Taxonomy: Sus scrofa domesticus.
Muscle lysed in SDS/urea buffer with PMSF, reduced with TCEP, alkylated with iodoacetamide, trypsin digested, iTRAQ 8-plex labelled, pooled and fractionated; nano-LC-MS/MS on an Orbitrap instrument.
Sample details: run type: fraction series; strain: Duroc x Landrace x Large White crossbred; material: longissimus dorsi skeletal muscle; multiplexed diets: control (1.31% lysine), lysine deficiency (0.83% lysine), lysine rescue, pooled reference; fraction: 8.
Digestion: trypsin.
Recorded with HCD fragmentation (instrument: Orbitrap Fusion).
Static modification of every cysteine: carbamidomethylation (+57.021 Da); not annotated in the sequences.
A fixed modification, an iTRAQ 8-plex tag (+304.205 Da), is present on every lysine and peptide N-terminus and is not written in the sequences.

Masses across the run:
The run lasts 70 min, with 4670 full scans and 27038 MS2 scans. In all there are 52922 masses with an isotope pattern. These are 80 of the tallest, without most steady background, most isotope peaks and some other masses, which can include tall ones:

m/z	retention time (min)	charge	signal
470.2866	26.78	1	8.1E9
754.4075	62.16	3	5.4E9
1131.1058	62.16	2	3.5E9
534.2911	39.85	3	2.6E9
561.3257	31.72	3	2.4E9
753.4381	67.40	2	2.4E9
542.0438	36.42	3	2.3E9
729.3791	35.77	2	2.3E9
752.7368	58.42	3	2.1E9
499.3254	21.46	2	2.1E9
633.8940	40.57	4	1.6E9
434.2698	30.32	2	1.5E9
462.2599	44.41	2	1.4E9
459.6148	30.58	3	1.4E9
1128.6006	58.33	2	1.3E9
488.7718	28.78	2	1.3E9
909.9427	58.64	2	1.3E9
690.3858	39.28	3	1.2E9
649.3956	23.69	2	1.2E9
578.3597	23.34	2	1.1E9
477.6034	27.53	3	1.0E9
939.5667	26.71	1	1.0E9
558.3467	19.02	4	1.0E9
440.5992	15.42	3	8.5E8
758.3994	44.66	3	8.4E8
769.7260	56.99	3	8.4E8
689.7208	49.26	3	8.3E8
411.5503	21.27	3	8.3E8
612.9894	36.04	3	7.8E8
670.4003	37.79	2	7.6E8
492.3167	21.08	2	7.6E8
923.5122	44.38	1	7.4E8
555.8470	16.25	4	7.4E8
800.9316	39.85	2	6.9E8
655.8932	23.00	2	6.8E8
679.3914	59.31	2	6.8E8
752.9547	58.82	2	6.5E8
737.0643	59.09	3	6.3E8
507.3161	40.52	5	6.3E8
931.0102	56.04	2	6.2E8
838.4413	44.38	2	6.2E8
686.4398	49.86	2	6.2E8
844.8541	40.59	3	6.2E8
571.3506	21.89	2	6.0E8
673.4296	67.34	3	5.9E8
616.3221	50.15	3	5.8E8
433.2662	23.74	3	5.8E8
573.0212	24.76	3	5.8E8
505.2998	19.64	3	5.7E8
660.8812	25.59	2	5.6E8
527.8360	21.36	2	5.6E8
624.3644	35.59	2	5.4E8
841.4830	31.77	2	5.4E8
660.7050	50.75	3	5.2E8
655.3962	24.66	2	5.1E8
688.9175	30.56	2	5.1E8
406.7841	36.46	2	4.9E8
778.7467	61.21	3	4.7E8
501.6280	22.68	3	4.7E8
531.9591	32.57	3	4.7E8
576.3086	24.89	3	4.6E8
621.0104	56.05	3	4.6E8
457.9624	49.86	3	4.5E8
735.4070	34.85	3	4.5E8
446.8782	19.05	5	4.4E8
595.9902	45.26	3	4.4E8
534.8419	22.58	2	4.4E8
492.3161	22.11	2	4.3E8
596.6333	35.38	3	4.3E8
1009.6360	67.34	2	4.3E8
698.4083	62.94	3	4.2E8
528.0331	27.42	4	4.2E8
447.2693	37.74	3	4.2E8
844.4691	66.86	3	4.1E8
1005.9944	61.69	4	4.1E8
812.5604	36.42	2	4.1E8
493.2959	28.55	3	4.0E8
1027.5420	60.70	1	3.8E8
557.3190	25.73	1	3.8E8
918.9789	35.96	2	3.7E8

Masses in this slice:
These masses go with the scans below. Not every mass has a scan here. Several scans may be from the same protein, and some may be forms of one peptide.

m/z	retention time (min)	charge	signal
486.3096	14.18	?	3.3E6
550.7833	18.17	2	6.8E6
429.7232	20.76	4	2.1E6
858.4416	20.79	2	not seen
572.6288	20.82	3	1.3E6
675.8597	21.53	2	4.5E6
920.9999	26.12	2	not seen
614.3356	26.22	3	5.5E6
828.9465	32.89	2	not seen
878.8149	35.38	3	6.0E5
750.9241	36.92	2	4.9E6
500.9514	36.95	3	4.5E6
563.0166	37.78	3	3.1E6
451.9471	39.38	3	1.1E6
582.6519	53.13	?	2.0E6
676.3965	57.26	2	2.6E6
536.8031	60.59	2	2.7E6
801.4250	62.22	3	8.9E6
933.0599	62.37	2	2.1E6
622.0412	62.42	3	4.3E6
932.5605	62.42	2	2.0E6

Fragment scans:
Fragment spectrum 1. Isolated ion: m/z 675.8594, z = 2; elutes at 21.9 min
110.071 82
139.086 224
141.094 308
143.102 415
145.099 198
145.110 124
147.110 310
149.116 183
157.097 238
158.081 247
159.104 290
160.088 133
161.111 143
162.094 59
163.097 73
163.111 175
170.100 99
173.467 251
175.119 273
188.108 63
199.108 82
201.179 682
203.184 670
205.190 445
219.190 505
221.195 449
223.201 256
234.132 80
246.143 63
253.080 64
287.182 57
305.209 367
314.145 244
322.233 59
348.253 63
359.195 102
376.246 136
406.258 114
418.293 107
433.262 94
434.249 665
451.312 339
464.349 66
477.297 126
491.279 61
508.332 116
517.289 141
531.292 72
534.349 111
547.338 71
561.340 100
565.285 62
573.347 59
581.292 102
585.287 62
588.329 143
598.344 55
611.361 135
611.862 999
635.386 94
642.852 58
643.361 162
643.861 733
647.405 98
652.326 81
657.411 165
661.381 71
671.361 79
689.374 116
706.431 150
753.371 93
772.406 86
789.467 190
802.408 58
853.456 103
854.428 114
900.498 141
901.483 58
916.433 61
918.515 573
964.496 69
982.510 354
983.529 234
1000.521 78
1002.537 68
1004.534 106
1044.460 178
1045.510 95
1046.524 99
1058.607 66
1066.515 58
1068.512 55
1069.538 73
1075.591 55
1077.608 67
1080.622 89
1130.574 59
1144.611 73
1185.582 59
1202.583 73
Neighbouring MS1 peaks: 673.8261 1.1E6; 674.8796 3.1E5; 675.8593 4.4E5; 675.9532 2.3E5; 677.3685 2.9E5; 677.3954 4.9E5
Assignment: not identified

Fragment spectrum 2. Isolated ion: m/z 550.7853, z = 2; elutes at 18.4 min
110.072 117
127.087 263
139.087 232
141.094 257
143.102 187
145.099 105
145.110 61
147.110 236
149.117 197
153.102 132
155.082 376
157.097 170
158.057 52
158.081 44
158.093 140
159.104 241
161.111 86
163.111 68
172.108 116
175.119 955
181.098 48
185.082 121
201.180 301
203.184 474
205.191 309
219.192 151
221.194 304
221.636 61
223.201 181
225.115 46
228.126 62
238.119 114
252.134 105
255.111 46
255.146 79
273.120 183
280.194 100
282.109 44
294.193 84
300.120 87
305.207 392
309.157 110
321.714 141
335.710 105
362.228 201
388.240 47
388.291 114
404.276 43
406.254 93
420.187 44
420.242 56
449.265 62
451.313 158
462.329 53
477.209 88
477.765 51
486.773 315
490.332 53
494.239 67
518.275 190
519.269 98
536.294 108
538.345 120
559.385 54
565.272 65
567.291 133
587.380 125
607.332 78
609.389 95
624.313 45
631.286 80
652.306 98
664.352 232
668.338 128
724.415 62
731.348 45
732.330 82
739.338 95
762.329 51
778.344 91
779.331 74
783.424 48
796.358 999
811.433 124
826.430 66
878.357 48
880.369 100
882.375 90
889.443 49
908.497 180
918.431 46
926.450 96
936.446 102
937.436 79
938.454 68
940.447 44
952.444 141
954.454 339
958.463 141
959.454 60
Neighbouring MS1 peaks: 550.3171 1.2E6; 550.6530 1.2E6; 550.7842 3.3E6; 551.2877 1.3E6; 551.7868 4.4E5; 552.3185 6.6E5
Assignment: GSSAGFDR (confidence 0.99)
Source protein: Proteasome subunit alpha type (PSMA6, A0A8D1LDG2)
Marked peaks:
- y1 +R, 175.119
- y4 +GFD, 494.239
- y5 +A, 565.272
- y6 +S, 652.306
- y7 +S, 739.338
- b1 +G, 362.228
- b2 +S, 449.265
- b3 +S, 536.294
- b4 +A, 607.332
- b5 +G, 664.352
- b6 +F, 811.433
- b7 +D, 926.450
- y1-NH3, 158.093
- y2-NH3, 273.120
- y3-NH3, 420.187
- y4-NH3, 477.209
- a6, 783.424

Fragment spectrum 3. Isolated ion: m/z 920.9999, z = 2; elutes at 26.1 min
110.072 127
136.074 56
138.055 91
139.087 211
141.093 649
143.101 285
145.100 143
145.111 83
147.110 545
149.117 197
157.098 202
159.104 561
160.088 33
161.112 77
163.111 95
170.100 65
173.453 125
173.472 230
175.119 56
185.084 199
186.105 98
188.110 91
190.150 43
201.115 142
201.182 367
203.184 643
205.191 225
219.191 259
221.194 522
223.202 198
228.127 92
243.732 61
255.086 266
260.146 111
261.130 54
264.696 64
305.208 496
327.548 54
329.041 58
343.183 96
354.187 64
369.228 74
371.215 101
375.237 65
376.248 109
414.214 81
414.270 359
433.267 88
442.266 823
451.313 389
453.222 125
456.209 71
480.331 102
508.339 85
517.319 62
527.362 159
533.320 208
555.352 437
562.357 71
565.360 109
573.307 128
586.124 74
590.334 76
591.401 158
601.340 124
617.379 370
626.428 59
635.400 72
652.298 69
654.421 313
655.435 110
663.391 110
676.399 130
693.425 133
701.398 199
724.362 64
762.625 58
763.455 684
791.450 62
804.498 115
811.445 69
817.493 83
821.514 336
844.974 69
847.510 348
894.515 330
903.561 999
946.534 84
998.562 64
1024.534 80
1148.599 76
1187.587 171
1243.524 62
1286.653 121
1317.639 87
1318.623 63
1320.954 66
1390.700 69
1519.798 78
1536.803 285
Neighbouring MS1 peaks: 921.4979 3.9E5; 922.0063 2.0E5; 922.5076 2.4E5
Assignment: HLVYESDQNK (confidence 0.99)
Source protein: Calumenin (CALU, A0A8D1ZIL3)
Marked peaks:
- y1 +K, 451.313
- y2 +N, 565.360
- y3 +Q, 693.425
- y6 +ESD, 1024.534
- y7 +Y, 1187.587
- y8 +V, 1286.653
- b1 +H, 442.266
- b2 +L, 555.352
- b3 +V, 654.421
- b4 +Y, 817.493
- b5 +E, 946.534
- b7 +SD, 1148.599
- b9 +QN, 1390.700
- y3-NH3, 676.399
- a1, 414.270
- a2, 527.362
- a3, 626.428
- immonium H, 110.072
- immonium Y, 136.074

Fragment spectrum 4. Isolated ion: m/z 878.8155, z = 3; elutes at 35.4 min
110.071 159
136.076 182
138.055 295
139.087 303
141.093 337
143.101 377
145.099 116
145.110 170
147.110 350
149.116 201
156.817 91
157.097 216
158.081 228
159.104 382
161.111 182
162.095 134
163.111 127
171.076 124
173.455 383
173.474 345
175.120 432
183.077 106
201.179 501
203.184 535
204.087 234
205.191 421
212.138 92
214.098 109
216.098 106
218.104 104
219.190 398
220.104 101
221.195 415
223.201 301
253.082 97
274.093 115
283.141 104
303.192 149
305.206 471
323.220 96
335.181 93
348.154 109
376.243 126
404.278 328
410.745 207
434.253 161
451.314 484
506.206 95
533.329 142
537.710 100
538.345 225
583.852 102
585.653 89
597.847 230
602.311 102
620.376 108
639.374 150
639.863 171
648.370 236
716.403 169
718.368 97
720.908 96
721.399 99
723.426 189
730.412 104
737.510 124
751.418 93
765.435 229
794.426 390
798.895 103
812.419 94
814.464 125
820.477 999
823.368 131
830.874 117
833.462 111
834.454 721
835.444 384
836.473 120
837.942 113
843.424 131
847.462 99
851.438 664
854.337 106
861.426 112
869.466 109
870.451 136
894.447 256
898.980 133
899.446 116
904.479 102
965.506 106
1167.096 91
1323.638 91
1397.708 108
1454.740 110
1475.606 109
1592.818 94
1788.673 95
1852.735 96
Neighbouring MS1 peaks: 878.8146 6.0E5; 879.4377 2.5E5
Assignment: KQAEETYENIPGQSK (confidence 0.99)
Source protein: Importin 5 (IPO5, A0A5G2RIC0)
Marked peaks:
- y1 +K, 451.314
- y2 +S, 538.345
- y4 +GQ, 723.426
- y5 +P, 820.477
- y5^2, 410.745
- b1 +K, 737.510
- b4^2 +QAE, 533.329
- b5^2 +E, 597.847
- b6^2 +T, 648.370
- b8^2 +YE, 794.426
- b9^2 +N, 851.438
- b6-H2O^2, 639.374
- b6-NH3^2, 639.863
- b7-H2O^2, 720.908
- b7-NH3^2, 721.399
- b10-H2O^2, 898.980
- immonium Y, 136.076

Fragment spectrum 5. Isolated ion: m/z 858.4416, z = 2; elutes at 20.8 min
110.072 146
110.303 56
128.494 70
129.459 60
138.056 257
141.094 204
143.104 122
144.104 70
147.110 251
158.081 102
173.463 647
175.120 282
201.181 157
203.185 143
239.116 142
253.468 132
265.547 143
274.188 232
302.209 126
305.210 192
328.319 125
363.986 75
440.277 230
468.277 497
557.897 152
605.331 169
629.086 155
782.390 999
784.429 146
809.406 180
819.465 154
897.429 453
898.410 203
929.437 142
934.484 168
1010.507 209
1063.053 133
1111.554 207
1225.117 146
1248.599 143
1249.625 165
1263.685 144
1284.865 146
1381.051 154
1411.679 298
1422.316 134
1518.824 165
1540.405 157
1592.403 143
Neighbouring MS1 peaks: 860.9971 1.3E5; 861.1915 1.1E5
Assignment: YHTIN[Deamidated]GHNAEVR (confidence 0.99)
Source protein: Heterogeneous nuclear ribonucleoproteins A2/B1 (HNRNPA2B1, A0A8D1R1L4)
Marked peaks:
- y1 +R, 175.120
- y2 +V, 274.188
- y7, 782.390
- y8 +N[Deamidated], 897.429
- y9 +I, 1010.507
- y10 +T, 1111.554
- y11 +H, 1248.599
- b1 +Y, 468.277
- b2 +H, 605.331
- b4 +TI, 819.465
- b5 +N[Deamidated], 934.484
- a1, 440.277
- immonium H, 110.072
- cleaved tag, 305.210

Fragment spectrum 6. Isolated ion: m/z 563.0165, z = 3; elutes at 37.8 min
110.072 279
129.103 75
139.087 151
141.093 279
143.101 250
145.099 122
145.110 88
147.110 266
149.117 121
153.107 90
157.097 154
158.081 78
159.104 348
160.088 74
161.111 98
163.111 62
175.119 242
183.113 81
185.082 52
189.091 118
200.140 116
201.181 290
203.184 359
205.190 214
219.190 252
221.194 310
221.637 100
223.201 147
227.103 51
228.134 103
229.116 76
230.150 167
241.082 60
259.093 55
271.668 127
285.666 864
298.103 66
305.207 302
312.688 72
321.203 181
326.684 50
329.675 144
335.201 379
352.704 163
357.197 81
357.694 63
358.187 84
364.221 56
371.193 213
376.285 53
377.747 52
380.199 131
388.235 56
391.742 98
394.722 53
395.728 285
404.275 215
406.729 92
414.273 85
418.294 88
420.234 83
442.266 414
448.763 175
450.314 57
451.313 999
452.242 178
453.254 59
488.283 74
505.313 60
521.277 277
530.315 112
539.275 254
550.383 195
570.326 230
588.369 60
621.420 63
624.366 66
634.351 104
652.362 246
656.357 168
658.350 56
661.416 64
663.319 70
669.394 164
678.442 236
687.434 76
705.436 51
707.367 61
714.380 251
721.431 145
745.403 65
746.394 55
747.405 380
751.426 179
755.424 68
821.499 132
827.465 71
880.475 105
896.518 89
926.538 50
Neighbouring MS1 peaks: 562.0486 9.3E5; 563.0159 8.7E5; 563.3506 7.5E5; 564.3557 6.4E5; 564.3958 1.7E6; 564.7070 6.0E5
Assignment: HQVININLK (confidence 0.99)
Source protein: Glutathione S-transferase omega-1 (GSTO1, Q9N1F5)
Marked peaks:
- y1 +K, 451.313
- y3 +NL, 678.442
- b1 +H, 442.266
- b1^2, 221.637
- b2 +Q, 570.326
- b2^2, 285.666
- b3 +V, 669.394
- b3^2, 335.201
- b4^2 +I, 391.742
- b5 +N, 896.518
- b5^2, 448.763
- y3-NH3, 661.416
- b3-NH3, 652.362
- b3-NH3^2, 326.684
- a1, 414.273
- immonium H, 110.072

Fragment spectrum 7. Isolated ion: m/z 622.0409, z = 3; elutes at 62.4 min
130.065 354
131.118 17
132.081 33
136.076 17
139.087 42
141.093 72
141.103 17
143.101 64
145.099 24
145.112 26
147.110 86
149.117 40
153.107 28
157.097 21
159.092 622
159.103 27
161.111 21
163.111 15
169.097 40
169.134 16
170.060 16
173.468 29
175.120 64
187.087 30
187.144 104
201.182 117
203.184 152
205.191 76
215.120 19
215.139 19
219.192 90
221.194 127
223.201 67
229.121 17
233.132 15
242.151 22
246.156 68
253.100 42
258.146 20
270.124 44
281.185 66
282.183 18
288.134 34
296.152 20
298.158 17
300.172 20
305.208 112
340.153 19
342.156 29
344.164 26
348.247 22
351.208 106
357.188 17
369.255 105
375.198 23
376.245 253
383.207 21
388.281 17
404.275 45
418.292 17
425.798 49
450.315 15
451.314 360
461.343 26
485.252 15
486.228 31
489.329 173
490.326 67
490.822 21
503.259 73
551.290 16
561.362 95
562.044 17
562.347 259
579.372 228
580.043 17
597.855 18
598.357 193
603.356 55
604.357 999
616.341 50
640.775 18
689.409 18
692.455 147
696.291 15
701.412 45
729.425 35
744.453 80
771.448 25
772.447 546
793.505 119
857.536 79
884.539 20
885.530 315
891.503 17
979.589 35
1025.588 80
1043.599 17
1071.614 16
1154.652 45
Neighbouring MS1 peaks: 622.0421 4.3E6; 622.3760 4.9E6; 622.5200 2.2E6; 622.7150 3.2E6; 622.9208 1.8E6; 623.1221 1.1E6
Assignment: ALDPALWTIQK (confidence 0.99)
Source protein: Amine oxidase (A0A480YBM4)
Marked peaks:
- y1 +K, 451.314
- y2 +Q, 579.372
- y3 +I, 692.455
- y4 +T, 793.505
- y5 +W, 979.589
- b1 +A, 376.245
- b2 +L, 489.329
- b3 +D, 604.357
- b4 +P, 701.412
- b5 +A, 772.447
- b6 +L, 885.530
- b7 +W, 1071.614
- y2-H2O, 561.362
- y2-NH3, 562.347
- b8-H2O, 1154.652
- a1, 348.247
- a2, 461.343
- a5, 744.453
- a6, 857.536
- internal-PA-CO, 141.103
- internal-PA, 169.097
- internal-TI-CO, 187.144
- internal-TI, 215.139
- internal-IQ, 242.151
- internal-WT-H2O, 270.124
- internal-WT, 288.134
- immonium W, 159.092
- cleaved tag, 305.208

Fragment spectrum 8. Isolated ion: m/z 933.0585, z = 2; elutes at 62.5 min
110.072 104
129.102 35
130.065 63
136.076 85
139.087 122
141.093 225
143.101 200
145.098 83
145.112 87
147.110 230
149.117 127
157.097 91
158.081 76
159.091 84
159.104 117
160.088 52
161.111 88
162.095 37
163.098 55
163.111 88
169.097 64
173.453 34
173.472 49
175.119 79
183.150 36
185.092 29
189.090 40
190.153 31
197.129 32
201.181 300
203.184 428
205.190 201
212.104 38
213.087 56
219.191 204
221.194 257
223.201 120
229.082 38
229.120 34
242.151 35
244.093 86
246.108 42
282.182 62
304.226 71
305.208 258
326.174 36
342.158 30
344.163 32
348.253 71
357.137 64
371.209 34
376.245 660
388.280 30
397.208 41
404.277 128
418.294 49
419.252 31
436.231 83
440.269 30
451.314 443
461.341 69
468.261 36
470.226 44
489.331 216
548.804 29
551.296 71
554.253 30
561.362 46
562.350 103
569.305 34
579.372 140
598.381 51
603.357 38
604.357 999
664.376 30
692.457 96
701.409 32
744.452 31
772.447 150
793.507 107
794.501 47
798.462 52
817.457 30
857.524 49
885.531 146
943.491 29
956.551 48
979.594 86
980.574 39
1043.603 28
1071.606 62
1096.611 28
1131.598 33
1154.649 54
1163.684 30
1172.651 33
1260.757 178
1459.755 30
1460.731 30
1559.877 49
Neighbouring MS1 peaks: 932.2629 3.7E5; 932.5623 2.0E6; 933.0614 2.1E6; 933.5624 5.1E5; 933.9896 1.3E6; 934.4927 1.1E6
Assignment: ALDPALWTIQK via the M+1 peak (confidence 0.99)
Source protein: Amine oxidase (A0A480YBM4)
Marked peaks:
- y1 +K, 451.314
- y2 +Q, 579.372
- y3 +I, 692.457
- y4 +T, 793.507
- y5 +W, 979.594
- y8 +PAL, 1260.757
- b1 +A, 376.245
- b2 +L, 489.331
- b3 +D, 604.357
- b4 +P, 701.409
- b5 +A, 772.447
- b6 +L, 885.531
- b7 +W, 1071.606
- b8 +T, 1172.651
- y2-H2O, 561.362
- y2-NH3, 562.350
- b8-H2O, 1154.649
- a1, 348.253
- a2, 461.341
- a5, 744.452
- internal-PAL, 282.182
- internal-LDPA, 397.208
- internal-PALW, 468.261
- internal-PALWT, 569.305
- immonium W, 159.091

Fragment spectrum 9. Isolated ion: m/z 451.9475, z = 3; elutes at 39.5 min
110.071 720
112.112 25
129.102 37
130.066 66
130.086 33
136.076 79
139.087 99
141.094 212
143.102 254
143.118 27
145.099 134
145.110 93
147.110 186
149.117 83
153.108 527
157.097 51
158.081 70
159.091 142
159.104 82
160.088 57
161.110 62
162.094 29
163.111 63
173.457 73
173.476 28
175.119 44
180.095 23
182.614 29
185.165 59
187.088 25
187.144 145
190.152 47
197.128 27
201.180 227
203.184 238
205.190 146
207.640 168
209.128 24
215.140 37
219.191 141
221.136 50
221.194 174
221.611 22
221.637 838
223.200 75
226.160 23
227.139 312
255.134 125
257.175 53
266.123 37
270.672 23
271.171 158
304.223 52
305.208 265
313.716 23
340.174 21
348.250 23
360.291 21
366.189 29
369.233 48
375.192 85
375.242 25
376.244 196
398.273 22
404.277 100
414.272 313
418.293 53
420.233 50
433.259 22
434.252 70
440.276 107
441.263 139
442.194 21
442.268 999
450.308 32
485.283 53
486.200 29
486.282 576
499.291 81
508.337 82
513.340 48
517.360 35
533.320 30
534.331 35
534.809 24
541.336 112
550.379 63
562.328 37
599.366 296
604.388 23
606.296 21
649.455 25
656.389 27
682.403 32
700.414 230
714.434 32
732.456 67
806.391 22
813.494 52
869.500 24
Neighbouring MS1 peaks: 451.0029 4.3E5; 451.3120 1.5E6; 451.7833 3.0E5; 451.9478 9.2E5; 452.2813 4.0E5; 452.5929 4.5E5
Assignment: no peptide assigned

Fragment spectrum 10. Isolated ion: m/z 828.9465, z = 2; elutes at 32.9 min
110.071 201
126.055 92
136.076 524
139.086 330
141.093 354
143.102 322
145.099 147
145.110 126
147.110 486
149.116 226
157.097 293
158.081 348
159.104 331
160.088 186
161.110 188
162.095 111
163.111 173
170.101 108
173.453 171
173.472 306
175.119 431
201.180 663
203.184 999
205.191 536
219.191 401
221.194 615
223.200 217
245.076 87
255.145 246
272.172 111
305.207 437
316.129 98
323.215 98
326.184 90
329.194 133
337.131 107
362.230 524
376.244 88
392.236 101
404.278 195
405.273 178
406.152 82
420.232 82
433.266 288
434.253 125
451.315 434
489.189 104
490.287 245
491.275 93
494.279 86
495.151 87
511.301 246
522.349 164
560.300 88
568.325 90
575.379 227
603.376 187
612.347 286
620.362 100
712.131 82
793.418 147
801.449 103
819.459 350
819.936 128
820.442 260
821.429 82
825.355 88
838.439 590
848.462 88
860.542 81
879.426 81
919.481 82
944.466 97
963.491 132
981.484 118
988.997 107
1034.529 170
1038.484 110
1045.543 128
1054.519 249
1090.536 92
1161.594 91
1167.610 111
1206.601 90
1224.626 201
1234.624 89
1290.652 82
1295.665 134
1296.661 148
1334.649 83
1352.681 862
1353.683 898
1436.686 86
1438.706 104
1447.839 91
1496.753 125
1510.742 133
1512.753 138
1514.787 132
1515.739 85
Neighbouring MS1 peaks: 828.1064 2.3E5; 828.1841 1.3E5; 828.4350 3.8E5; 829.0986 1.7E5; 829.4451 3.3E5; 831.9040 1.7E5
Assignment: GAGLSEPETPAAPR (confidence 0.99)
Source protein: Protein phosphatase 1F (PPM1F, A0A8D1HBJ9)
Marked peaks:
- y1 +R, 175.119
- y2 +P, 272.172
- y5 +PAA, 511.301
- y6 +T, 612.347
- y8 +PE, 838.439
- y10 +SE, 1054.519
- y11 +L, 1167.610
- y12 +G, 1224.626
- y13 +A, 1295.665
- b1 +G, 362.230
- b2 +A, 433.266
- b3 +G, 490.287
- b4 +L, 603.376
- b6 +SE, 819.459
- b8 +PE, 1045.543
- y2-NH3, 255.145
- y3-NH3, 326.184
- y5-NH3, 494.279
- y8-NH3, 821.429
- y12-H2O, 1206.601
- b6-H2O, 801.449
- b11-H2O, 1296.661
- a2, 405.273
- a4, 575.379
- precursor-H2O^2, 819.936
- precursor-NH3^2, 820.442

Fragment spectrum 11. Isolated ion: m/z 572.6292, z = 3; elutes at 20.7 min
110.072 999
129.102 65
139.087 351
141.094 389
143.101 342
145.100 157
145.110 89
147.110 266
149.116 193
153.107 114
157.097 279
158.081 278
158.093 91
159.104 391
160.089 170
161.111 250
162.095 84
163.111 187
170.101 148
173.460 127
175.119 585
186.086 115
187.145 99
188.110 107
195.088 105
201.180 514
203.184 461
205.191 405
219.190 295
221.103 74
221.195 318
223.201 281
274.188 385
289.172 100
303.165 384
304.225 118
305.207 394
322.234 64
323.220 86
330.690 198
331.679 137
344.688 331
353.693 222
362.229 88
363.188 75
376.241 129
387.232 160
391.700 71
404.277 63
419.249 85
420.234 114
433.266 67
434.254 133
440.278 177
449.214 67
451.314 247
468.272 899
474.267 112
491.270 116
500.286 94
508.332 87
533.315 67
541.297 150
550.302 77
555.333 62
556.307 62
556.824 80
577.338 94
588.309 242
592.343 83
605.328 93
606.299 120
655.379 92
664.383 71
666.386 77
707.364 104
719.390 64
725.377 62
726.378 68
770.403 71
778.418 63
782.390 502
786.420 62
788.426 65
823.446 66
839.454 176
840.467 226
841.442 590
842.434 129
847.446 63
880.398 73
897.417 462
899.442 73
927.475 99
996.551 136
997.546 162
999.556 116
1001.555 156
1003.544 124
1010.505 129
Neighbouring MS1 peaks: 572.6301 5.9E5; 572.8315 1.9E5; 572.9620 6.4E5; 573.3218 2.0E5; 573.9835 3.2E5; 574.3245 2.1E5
Same neutral mass as scan 5, at another charge and at about the same time. Shared peaks include scan 5's b1, b2, y1, y2, y7, y8 and y9.
Assignment: YHTIN[Deamidated]GHNAEVR (confidence 0.99)
Source protein: Heterogeneous nuclear ribonucleoproteins A2/B1 (HNRNPA2B1, A0A8D1R1L4)
Marked peaks:
- y1 +R, 175.119
- y2 +V, 274.188
- y4 +AE, 474.267
- y5 +N, 588.309
- y6 +H, 725.377
- y6^2, 363.188
- y7 +G, 782.390
- y7^2, 391.700
- y8 +N[Deamidated], 897.417
- y8^2, 449.214
- y9 +I, 1010.505
- b1 +Y, 468.272
- b2 +H, 605.328
- b2^2, 303.165
- b3^2 +T, 353.693
- y1-NH3, 158.093
- y6-H2O, 707.364
- y8-NH3, 880.398
- b3-H2O^2, 344.688
- a1, 440.278
- a2, 577.338
- immonium H, 110.072

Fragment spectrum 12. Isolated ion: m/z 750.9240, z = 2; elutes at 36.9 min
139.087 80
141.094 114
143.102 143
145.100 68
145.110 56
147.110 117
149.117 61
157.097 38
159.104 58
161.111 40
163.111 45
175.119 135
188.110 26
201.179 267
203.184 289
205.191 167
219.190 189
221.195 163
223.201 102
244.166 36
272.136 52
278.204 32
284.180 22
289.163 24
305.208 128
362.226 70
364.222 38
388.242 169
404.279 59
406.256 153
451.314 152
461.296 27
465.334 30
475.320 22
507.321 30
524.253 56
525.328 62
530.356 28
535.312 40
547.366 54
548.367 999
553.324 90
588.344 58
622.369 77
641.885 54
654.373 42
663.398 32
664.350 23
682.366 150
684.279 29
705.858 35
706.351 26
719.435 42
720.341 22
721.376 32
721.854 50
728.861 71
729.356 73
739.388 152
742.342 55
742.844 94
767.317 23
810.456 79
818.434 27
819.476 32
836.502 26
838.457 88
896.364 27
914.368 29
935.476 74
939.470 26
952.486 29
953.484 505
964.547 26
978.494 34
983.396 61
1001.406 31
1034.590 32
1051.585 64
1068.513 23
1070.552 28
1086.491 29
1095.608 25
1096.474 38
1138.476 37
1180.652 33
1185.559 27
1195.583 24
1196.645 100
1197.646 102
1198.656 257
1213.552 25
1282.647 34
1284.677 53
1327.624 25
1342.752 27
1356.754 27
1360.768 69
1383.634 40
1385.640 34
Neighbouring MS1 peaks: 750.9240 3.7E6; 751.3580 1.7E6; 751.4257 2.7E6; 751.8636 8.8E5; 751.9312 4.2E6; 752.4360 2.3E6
Assignment: TFEGVDPK (confidence 0.99)
Source protein: Rab GDP dissociation inhibitor beta (GDI2, Q6Q7J2)
Marked peaks:
- y1 +K, 451.314
- y2 +P, 548.367
- y3 +D, 663.398
- y5 +GV, 819.476
- y7 +FE, 1095.608
- b1 +T, 406.256
- b2 +F, 553.324
- b3 +E, 682.366
- b4 +G, 739.388
- b5 +V, 838.457
- b6 +D, 953.484
- y2-H2O, 530.356
- b2-H2O, 535.312
- b3-H2O, 664.350
- b4-H2O, 721.376
- b6-H2O, 935.476
- a2, 525.328
- a3, 654.373
- a5, 810.456
- cleaved tag, 305.208

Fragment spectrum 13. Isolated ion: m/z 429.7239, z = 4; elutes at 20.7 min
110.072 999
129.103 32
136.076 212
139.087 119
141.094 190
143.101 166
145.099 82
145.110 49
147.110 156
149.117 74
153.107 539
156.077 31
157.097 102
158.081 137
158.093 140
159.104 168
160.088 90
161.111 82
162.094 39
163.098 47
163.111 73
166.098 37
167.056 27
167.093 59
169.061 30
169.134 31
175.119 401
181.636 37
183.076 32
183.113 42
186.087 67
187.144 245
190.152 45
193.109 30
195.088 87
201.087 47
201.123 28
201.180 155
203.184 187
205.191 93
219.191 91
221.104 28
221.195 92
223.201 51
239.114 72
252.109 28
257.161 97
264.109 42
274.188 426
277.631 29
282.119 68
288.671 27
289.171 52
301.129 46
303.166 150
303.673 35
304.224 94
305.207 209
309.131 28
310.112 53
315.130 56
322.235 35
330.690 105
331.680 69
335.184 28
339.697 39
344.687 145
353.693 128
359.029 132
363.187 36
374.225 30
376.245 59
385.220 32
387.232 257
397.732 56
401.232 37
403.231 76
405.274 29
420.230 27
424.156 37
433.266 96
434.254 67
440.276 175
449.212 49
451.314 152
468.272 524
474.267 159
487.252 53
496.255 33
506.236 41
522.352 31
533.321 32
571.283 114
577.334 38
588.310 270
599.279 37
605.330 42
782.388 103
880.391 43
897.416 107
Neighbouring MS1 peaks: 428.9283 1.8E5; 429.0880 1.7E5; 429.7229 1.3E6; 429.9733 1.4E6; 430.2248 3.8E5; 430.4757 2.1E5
Same neutral mass as scan 11, at another charge and at about the same time. Shared peaks include scan 11's y1, y2, y4, y5, y6^2, y7, y8 and y8^2.
Assignment: YHTIN[Deamidated]GHNAEVR (confidence 0.99)
Source protein: Heterogeneous nuclear ribonucleoproteins A2/B1 (HNRNPA2B1, A0A8D1R1L4)
Marked peaks:
- y1 +R, 175.119
- y2 +V, 274.188
- y3 +E, 403.231
- y4 +A, 474.267
- y5 +N, 588.310
- y6^2 +H, 363.187
- y7 +G, 782.388
- y8 +N[Deamidated], 897.416
- y8^2, 449.212
- b1 +Y, 468.272
- b2 +H, 605.330
- b2^2, 303.166
- b3^2 +T, 353.693
- b6^2 +IN[Deamidated]G, 496.255
- y1-NH3, 158.093
- y2-NH3, 257.161
- y3-H2O, 385.220
- y5-NH3, 571.283
- y8-NH3, 880.391
- b3-H2O^2, 344.687
- b4-H2O^2, 401.232
- b6-H2O^2, 487.252
- a1, 440.276
- a2, 577.334
- internal-GH-CO, 167.093
- internal-AE-H2O, 183.076
- internal-NA, 186.087
- internal-GH, 195.088
- internal-AE, 201.087
- internal-HT-H2O, 221.104
- internal-HT, 239.114
- internal-HN, 252.109
- internal-GHN, 309.131
- internal-N[Deamidated]GH, 310.112
- internal-NAE, 315.130
- internal-N[Deamidated]GHN, 424.156
- immonium H, 110.072
- immonium Y, 136.076

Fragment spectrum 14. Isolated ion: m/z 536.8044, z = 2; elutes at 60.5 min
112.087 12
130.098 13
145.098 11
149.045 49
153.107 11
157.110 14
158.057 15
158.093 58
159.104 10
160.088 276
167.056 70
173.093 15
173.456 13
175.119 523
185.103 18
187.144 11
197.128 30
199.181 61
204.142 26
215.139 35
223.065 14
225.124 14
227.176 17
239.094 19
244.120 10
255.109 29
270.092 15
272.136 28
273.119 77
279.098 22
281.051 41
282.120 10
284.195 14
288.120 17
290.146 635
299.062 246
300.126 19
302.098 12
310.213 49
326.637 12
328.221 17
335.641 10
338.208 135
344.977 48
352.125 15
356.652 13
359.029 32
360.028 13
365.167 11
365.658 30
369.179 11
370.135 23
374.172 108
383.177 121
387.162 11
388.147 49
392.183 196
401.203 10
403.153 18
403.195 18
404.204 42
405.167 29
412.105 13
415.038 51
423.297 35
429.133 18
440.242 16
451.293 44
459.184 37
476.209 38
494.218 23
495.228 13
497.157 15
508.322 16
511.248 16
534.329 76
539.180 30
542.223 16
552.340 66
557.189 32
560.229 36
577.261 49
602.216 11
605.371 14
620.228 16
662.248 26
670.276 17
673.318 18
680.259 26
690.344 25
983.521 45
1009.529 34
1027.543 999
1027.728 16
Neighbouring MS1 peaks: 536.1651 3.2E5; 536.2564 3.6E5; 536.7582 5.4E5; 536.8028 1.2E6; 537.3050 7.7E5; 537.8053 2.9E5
Assignment: unidentified

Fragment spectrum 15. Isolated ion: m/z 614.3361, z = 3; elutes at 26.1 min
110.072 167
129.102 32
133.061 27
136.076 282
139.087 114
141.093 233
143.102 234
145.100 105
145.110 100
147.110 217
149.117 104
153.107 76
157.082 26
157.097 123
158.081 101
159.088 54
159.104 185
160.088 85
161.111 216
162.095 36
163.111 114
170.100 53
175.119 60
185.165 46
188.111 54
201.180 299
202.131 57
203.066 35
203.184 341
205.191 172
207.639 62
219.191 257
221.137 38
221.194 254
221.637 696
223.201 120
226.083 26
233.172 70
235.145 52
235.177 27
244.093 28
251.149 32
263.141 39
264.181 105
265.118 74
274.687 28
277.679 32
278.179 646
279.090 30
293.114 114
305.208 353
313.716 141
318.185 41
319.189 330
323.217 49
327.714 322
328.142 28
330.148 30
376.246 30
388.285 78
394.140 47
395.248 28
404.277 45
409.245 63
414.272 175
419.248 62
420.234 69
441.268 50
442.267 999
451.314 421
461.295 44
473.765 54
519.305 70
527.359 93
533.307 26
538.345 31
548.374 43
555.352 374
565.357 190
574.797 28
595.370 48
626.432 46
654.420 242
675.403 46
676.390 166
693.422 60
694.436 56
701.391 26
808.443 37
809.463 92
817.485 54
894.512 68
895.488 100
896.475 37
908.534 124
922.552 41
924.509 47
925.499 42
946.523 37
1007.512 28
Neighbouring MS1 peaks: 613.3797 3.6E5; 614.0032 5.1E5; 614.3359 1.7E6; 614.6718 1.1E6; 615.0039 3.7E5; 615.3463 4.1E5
Same neutral mass as scan 3, in a different charge state and at about the same time. The peaks in common include scan 3's b1, b2, b3, b4, b5, y1, y2 and y3.
Assignment: HLVYESDQNK (confidence 0.99)
Source protein: Calumenin (CALU, A0A8D1ZIL3)
Marked peaks:
- y1 +K, 451.314
- y2 +N, 565.357
- y3 +Q, 693.422
- y4 +D, 808.443
- b1 +H, 442.267
- b1^2, 221.637
- b2 +L, 555.352
- b2^2, 278.179
- b3 +V, 654.420
- b3^2, 327.714
- b4 +Y, 817.485
- b4^2, 409.245
- b5 +E, 946.523
- b5^2, 473.765
- b7^2 +SD, 574.797
- y3-H2O, 675.403
- y3-NH3, 676.390
- a1, 414.272
- a2, 527.359
- internal-SD, 203.066
- internal-DQ, 244.093
- internal-YE-CO, 265.118
- internal-YE, 293.114
- immonium H, 110.072
- immonium Y, 136.076
- cleaved tag, 305.208

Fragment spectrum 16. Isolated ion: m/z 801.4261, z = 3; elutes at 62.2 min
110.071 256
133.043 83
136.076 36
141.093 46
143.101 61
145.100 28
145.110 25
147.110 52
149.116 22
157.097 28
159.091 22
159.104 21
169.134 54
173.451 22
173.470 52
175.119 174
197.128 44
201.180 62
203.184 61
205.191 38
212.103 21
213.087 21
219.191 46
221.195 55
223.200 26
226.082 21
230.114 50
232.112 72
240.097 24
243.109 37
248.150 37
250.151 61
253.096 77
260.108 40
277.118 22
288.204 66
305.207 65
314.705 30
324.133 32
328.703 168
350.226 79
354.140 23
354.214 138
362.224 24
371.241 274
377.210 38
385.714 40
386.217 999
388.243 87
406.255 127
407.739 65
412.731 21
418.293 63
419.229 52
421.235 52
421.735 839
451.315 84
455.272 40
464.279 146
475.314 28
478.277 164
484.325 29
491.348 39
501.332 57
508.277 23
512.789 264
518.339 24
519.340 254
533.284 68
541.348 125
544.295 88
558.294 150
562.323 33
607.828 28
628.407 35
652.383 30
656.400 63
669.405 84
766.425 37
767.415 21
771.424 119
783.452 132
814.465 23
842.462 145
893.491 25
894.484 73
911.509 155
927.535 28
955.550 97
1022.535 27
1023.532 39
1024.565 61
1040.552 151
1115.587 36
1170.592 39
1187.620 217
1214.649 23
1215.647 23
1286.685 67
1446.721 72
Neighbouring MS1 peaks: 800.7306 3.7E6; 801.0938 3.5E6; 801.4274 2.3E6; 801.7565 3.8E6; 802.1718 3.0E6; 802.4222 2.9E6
Assignment: TLHDAICVFEQNQGLPVR via the M+1 peak (confidence 0.99)
Source protein: Amine oxidase (A0A480YBM4)
Marked peaks:
- y1 +R, 175.119
- y3 +PV, 371.241
- y4 +L, 484.325
- y5 +G, 541.348
- y6 +Q, 669.405
- y7 +N, 783.452
- y8 +Q, 911.509
- y9 +E, 1040.552
- y10 +F, 1187.620
- y11 +V, 1286.685
- y12 +C, 1446.721
- b1 +T, 406.255
- b2 +L, 519.340
- b3 +H, 656.400
- b3^2, 328.703
- b4 +D, 771.424
- b4^2, 386.217
- b5 +A, 842.462
- b5^2, 421.735
- b6 +I, 955.550
- b6^2, 478.277
- b7 +C, 1115.587
- b7^2, 558.294
- b8 +V, 1214.649
- b8^2, 607.828
- y3-NH3, 354.214
- y6-NH3, 652.383
- y7-NH3, 766.425
- y8-NH3, 894.484
- y9-H2O, 1022.535
- y9-NH3, 1023.532
- y10-NH3, 1170.592
- b2-H2O, 501.332
- b4-H2O^2, 377.210
- b5-H2O^2, 412.731
- a2, 491.348
- a3, 628.407
- internal-PV-CO, 169.134
- internal-PV, 197.128
- internal-CV-CO, 232.112
- internal-QN, 243.109
- internal-CV, 260.108
- internal-FE, 277.118
- internal-HDA, 324.133
- immonium H, 110.071
- immonium C(cam), 133.043
- b8 isotope, 1215.647

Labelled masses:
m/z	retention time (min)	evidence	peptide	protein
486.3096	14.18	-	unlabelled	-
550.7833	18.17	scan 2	GSSAGFDR	PSMA6
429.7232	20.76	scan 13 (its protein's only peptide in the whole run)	YHTIN[Deamidated]GHNAEVR	HNRNPA2B1 (rests on one peptide)
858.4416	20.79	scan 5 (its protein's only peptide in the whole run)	YHTIN[Deamidated]GHNAEVR	HNRNPA2B1 (rests on one peptide)
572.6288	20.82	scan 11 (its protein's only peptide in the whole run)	YHTIN[Deamidated]GHNAEVR	HNRNPA2B1 (rests on one peptide)
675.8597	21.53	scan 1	unlabelled	-
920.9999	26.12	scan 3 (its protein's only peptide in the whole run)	HLVYESDQNK	CALU (rests on one peptide)
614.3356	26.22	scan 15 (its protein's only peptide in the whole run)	HLVYESDQNK	CALU (rests on one peptide)
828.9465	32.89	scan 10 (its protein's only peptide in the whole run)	GAGLSEPETPAAPR	PPM1F (rests on one peptide)
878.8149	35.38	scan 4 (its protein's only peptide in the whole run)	KQAEETYENIPGQSK	IPO5 (rests on one peptide)
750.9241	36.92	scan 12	TFEGVDPK	GDI2
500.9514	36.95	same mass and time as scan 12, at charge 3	TFEGVDPK	GDI2
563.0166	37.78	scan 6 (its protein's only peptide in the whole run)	HQVININLK	GSTO1 (rests on one peptide)
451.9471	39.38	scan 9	unlabelled	-
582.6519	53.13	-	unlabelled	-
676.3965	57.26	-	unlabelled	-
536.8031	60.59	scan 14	unlabelled	-
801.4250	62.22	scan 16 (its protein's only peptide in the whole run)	TLHDAICVFEQNQGLPVR via the M+1 peak	Amine oxidase (A0A480YBM4) (rests on one peptide)
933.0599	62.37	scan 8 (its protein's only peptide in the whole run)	ALDPALWTIQK via the M+1 peak	Amine oxidase (A0A480YBM4) (rests on one peptide)
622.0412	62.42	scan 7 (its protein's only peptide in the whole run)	ALDPALWTIQK	Amine oxidase (A0A480YBM4) (rests on one peptide)
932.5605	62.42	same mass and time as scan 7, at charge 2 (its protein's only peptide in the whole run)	ALDPALWTIQK	Amine oxidase (A0A480YBM4) (rests on one peptide)

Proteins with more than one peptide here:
- Scans 7, 8 and 16: 2 peptides of Amine oxidase (A0A480YBM4). These scans cover residues 305-315 and 476-493 of its 815 residues.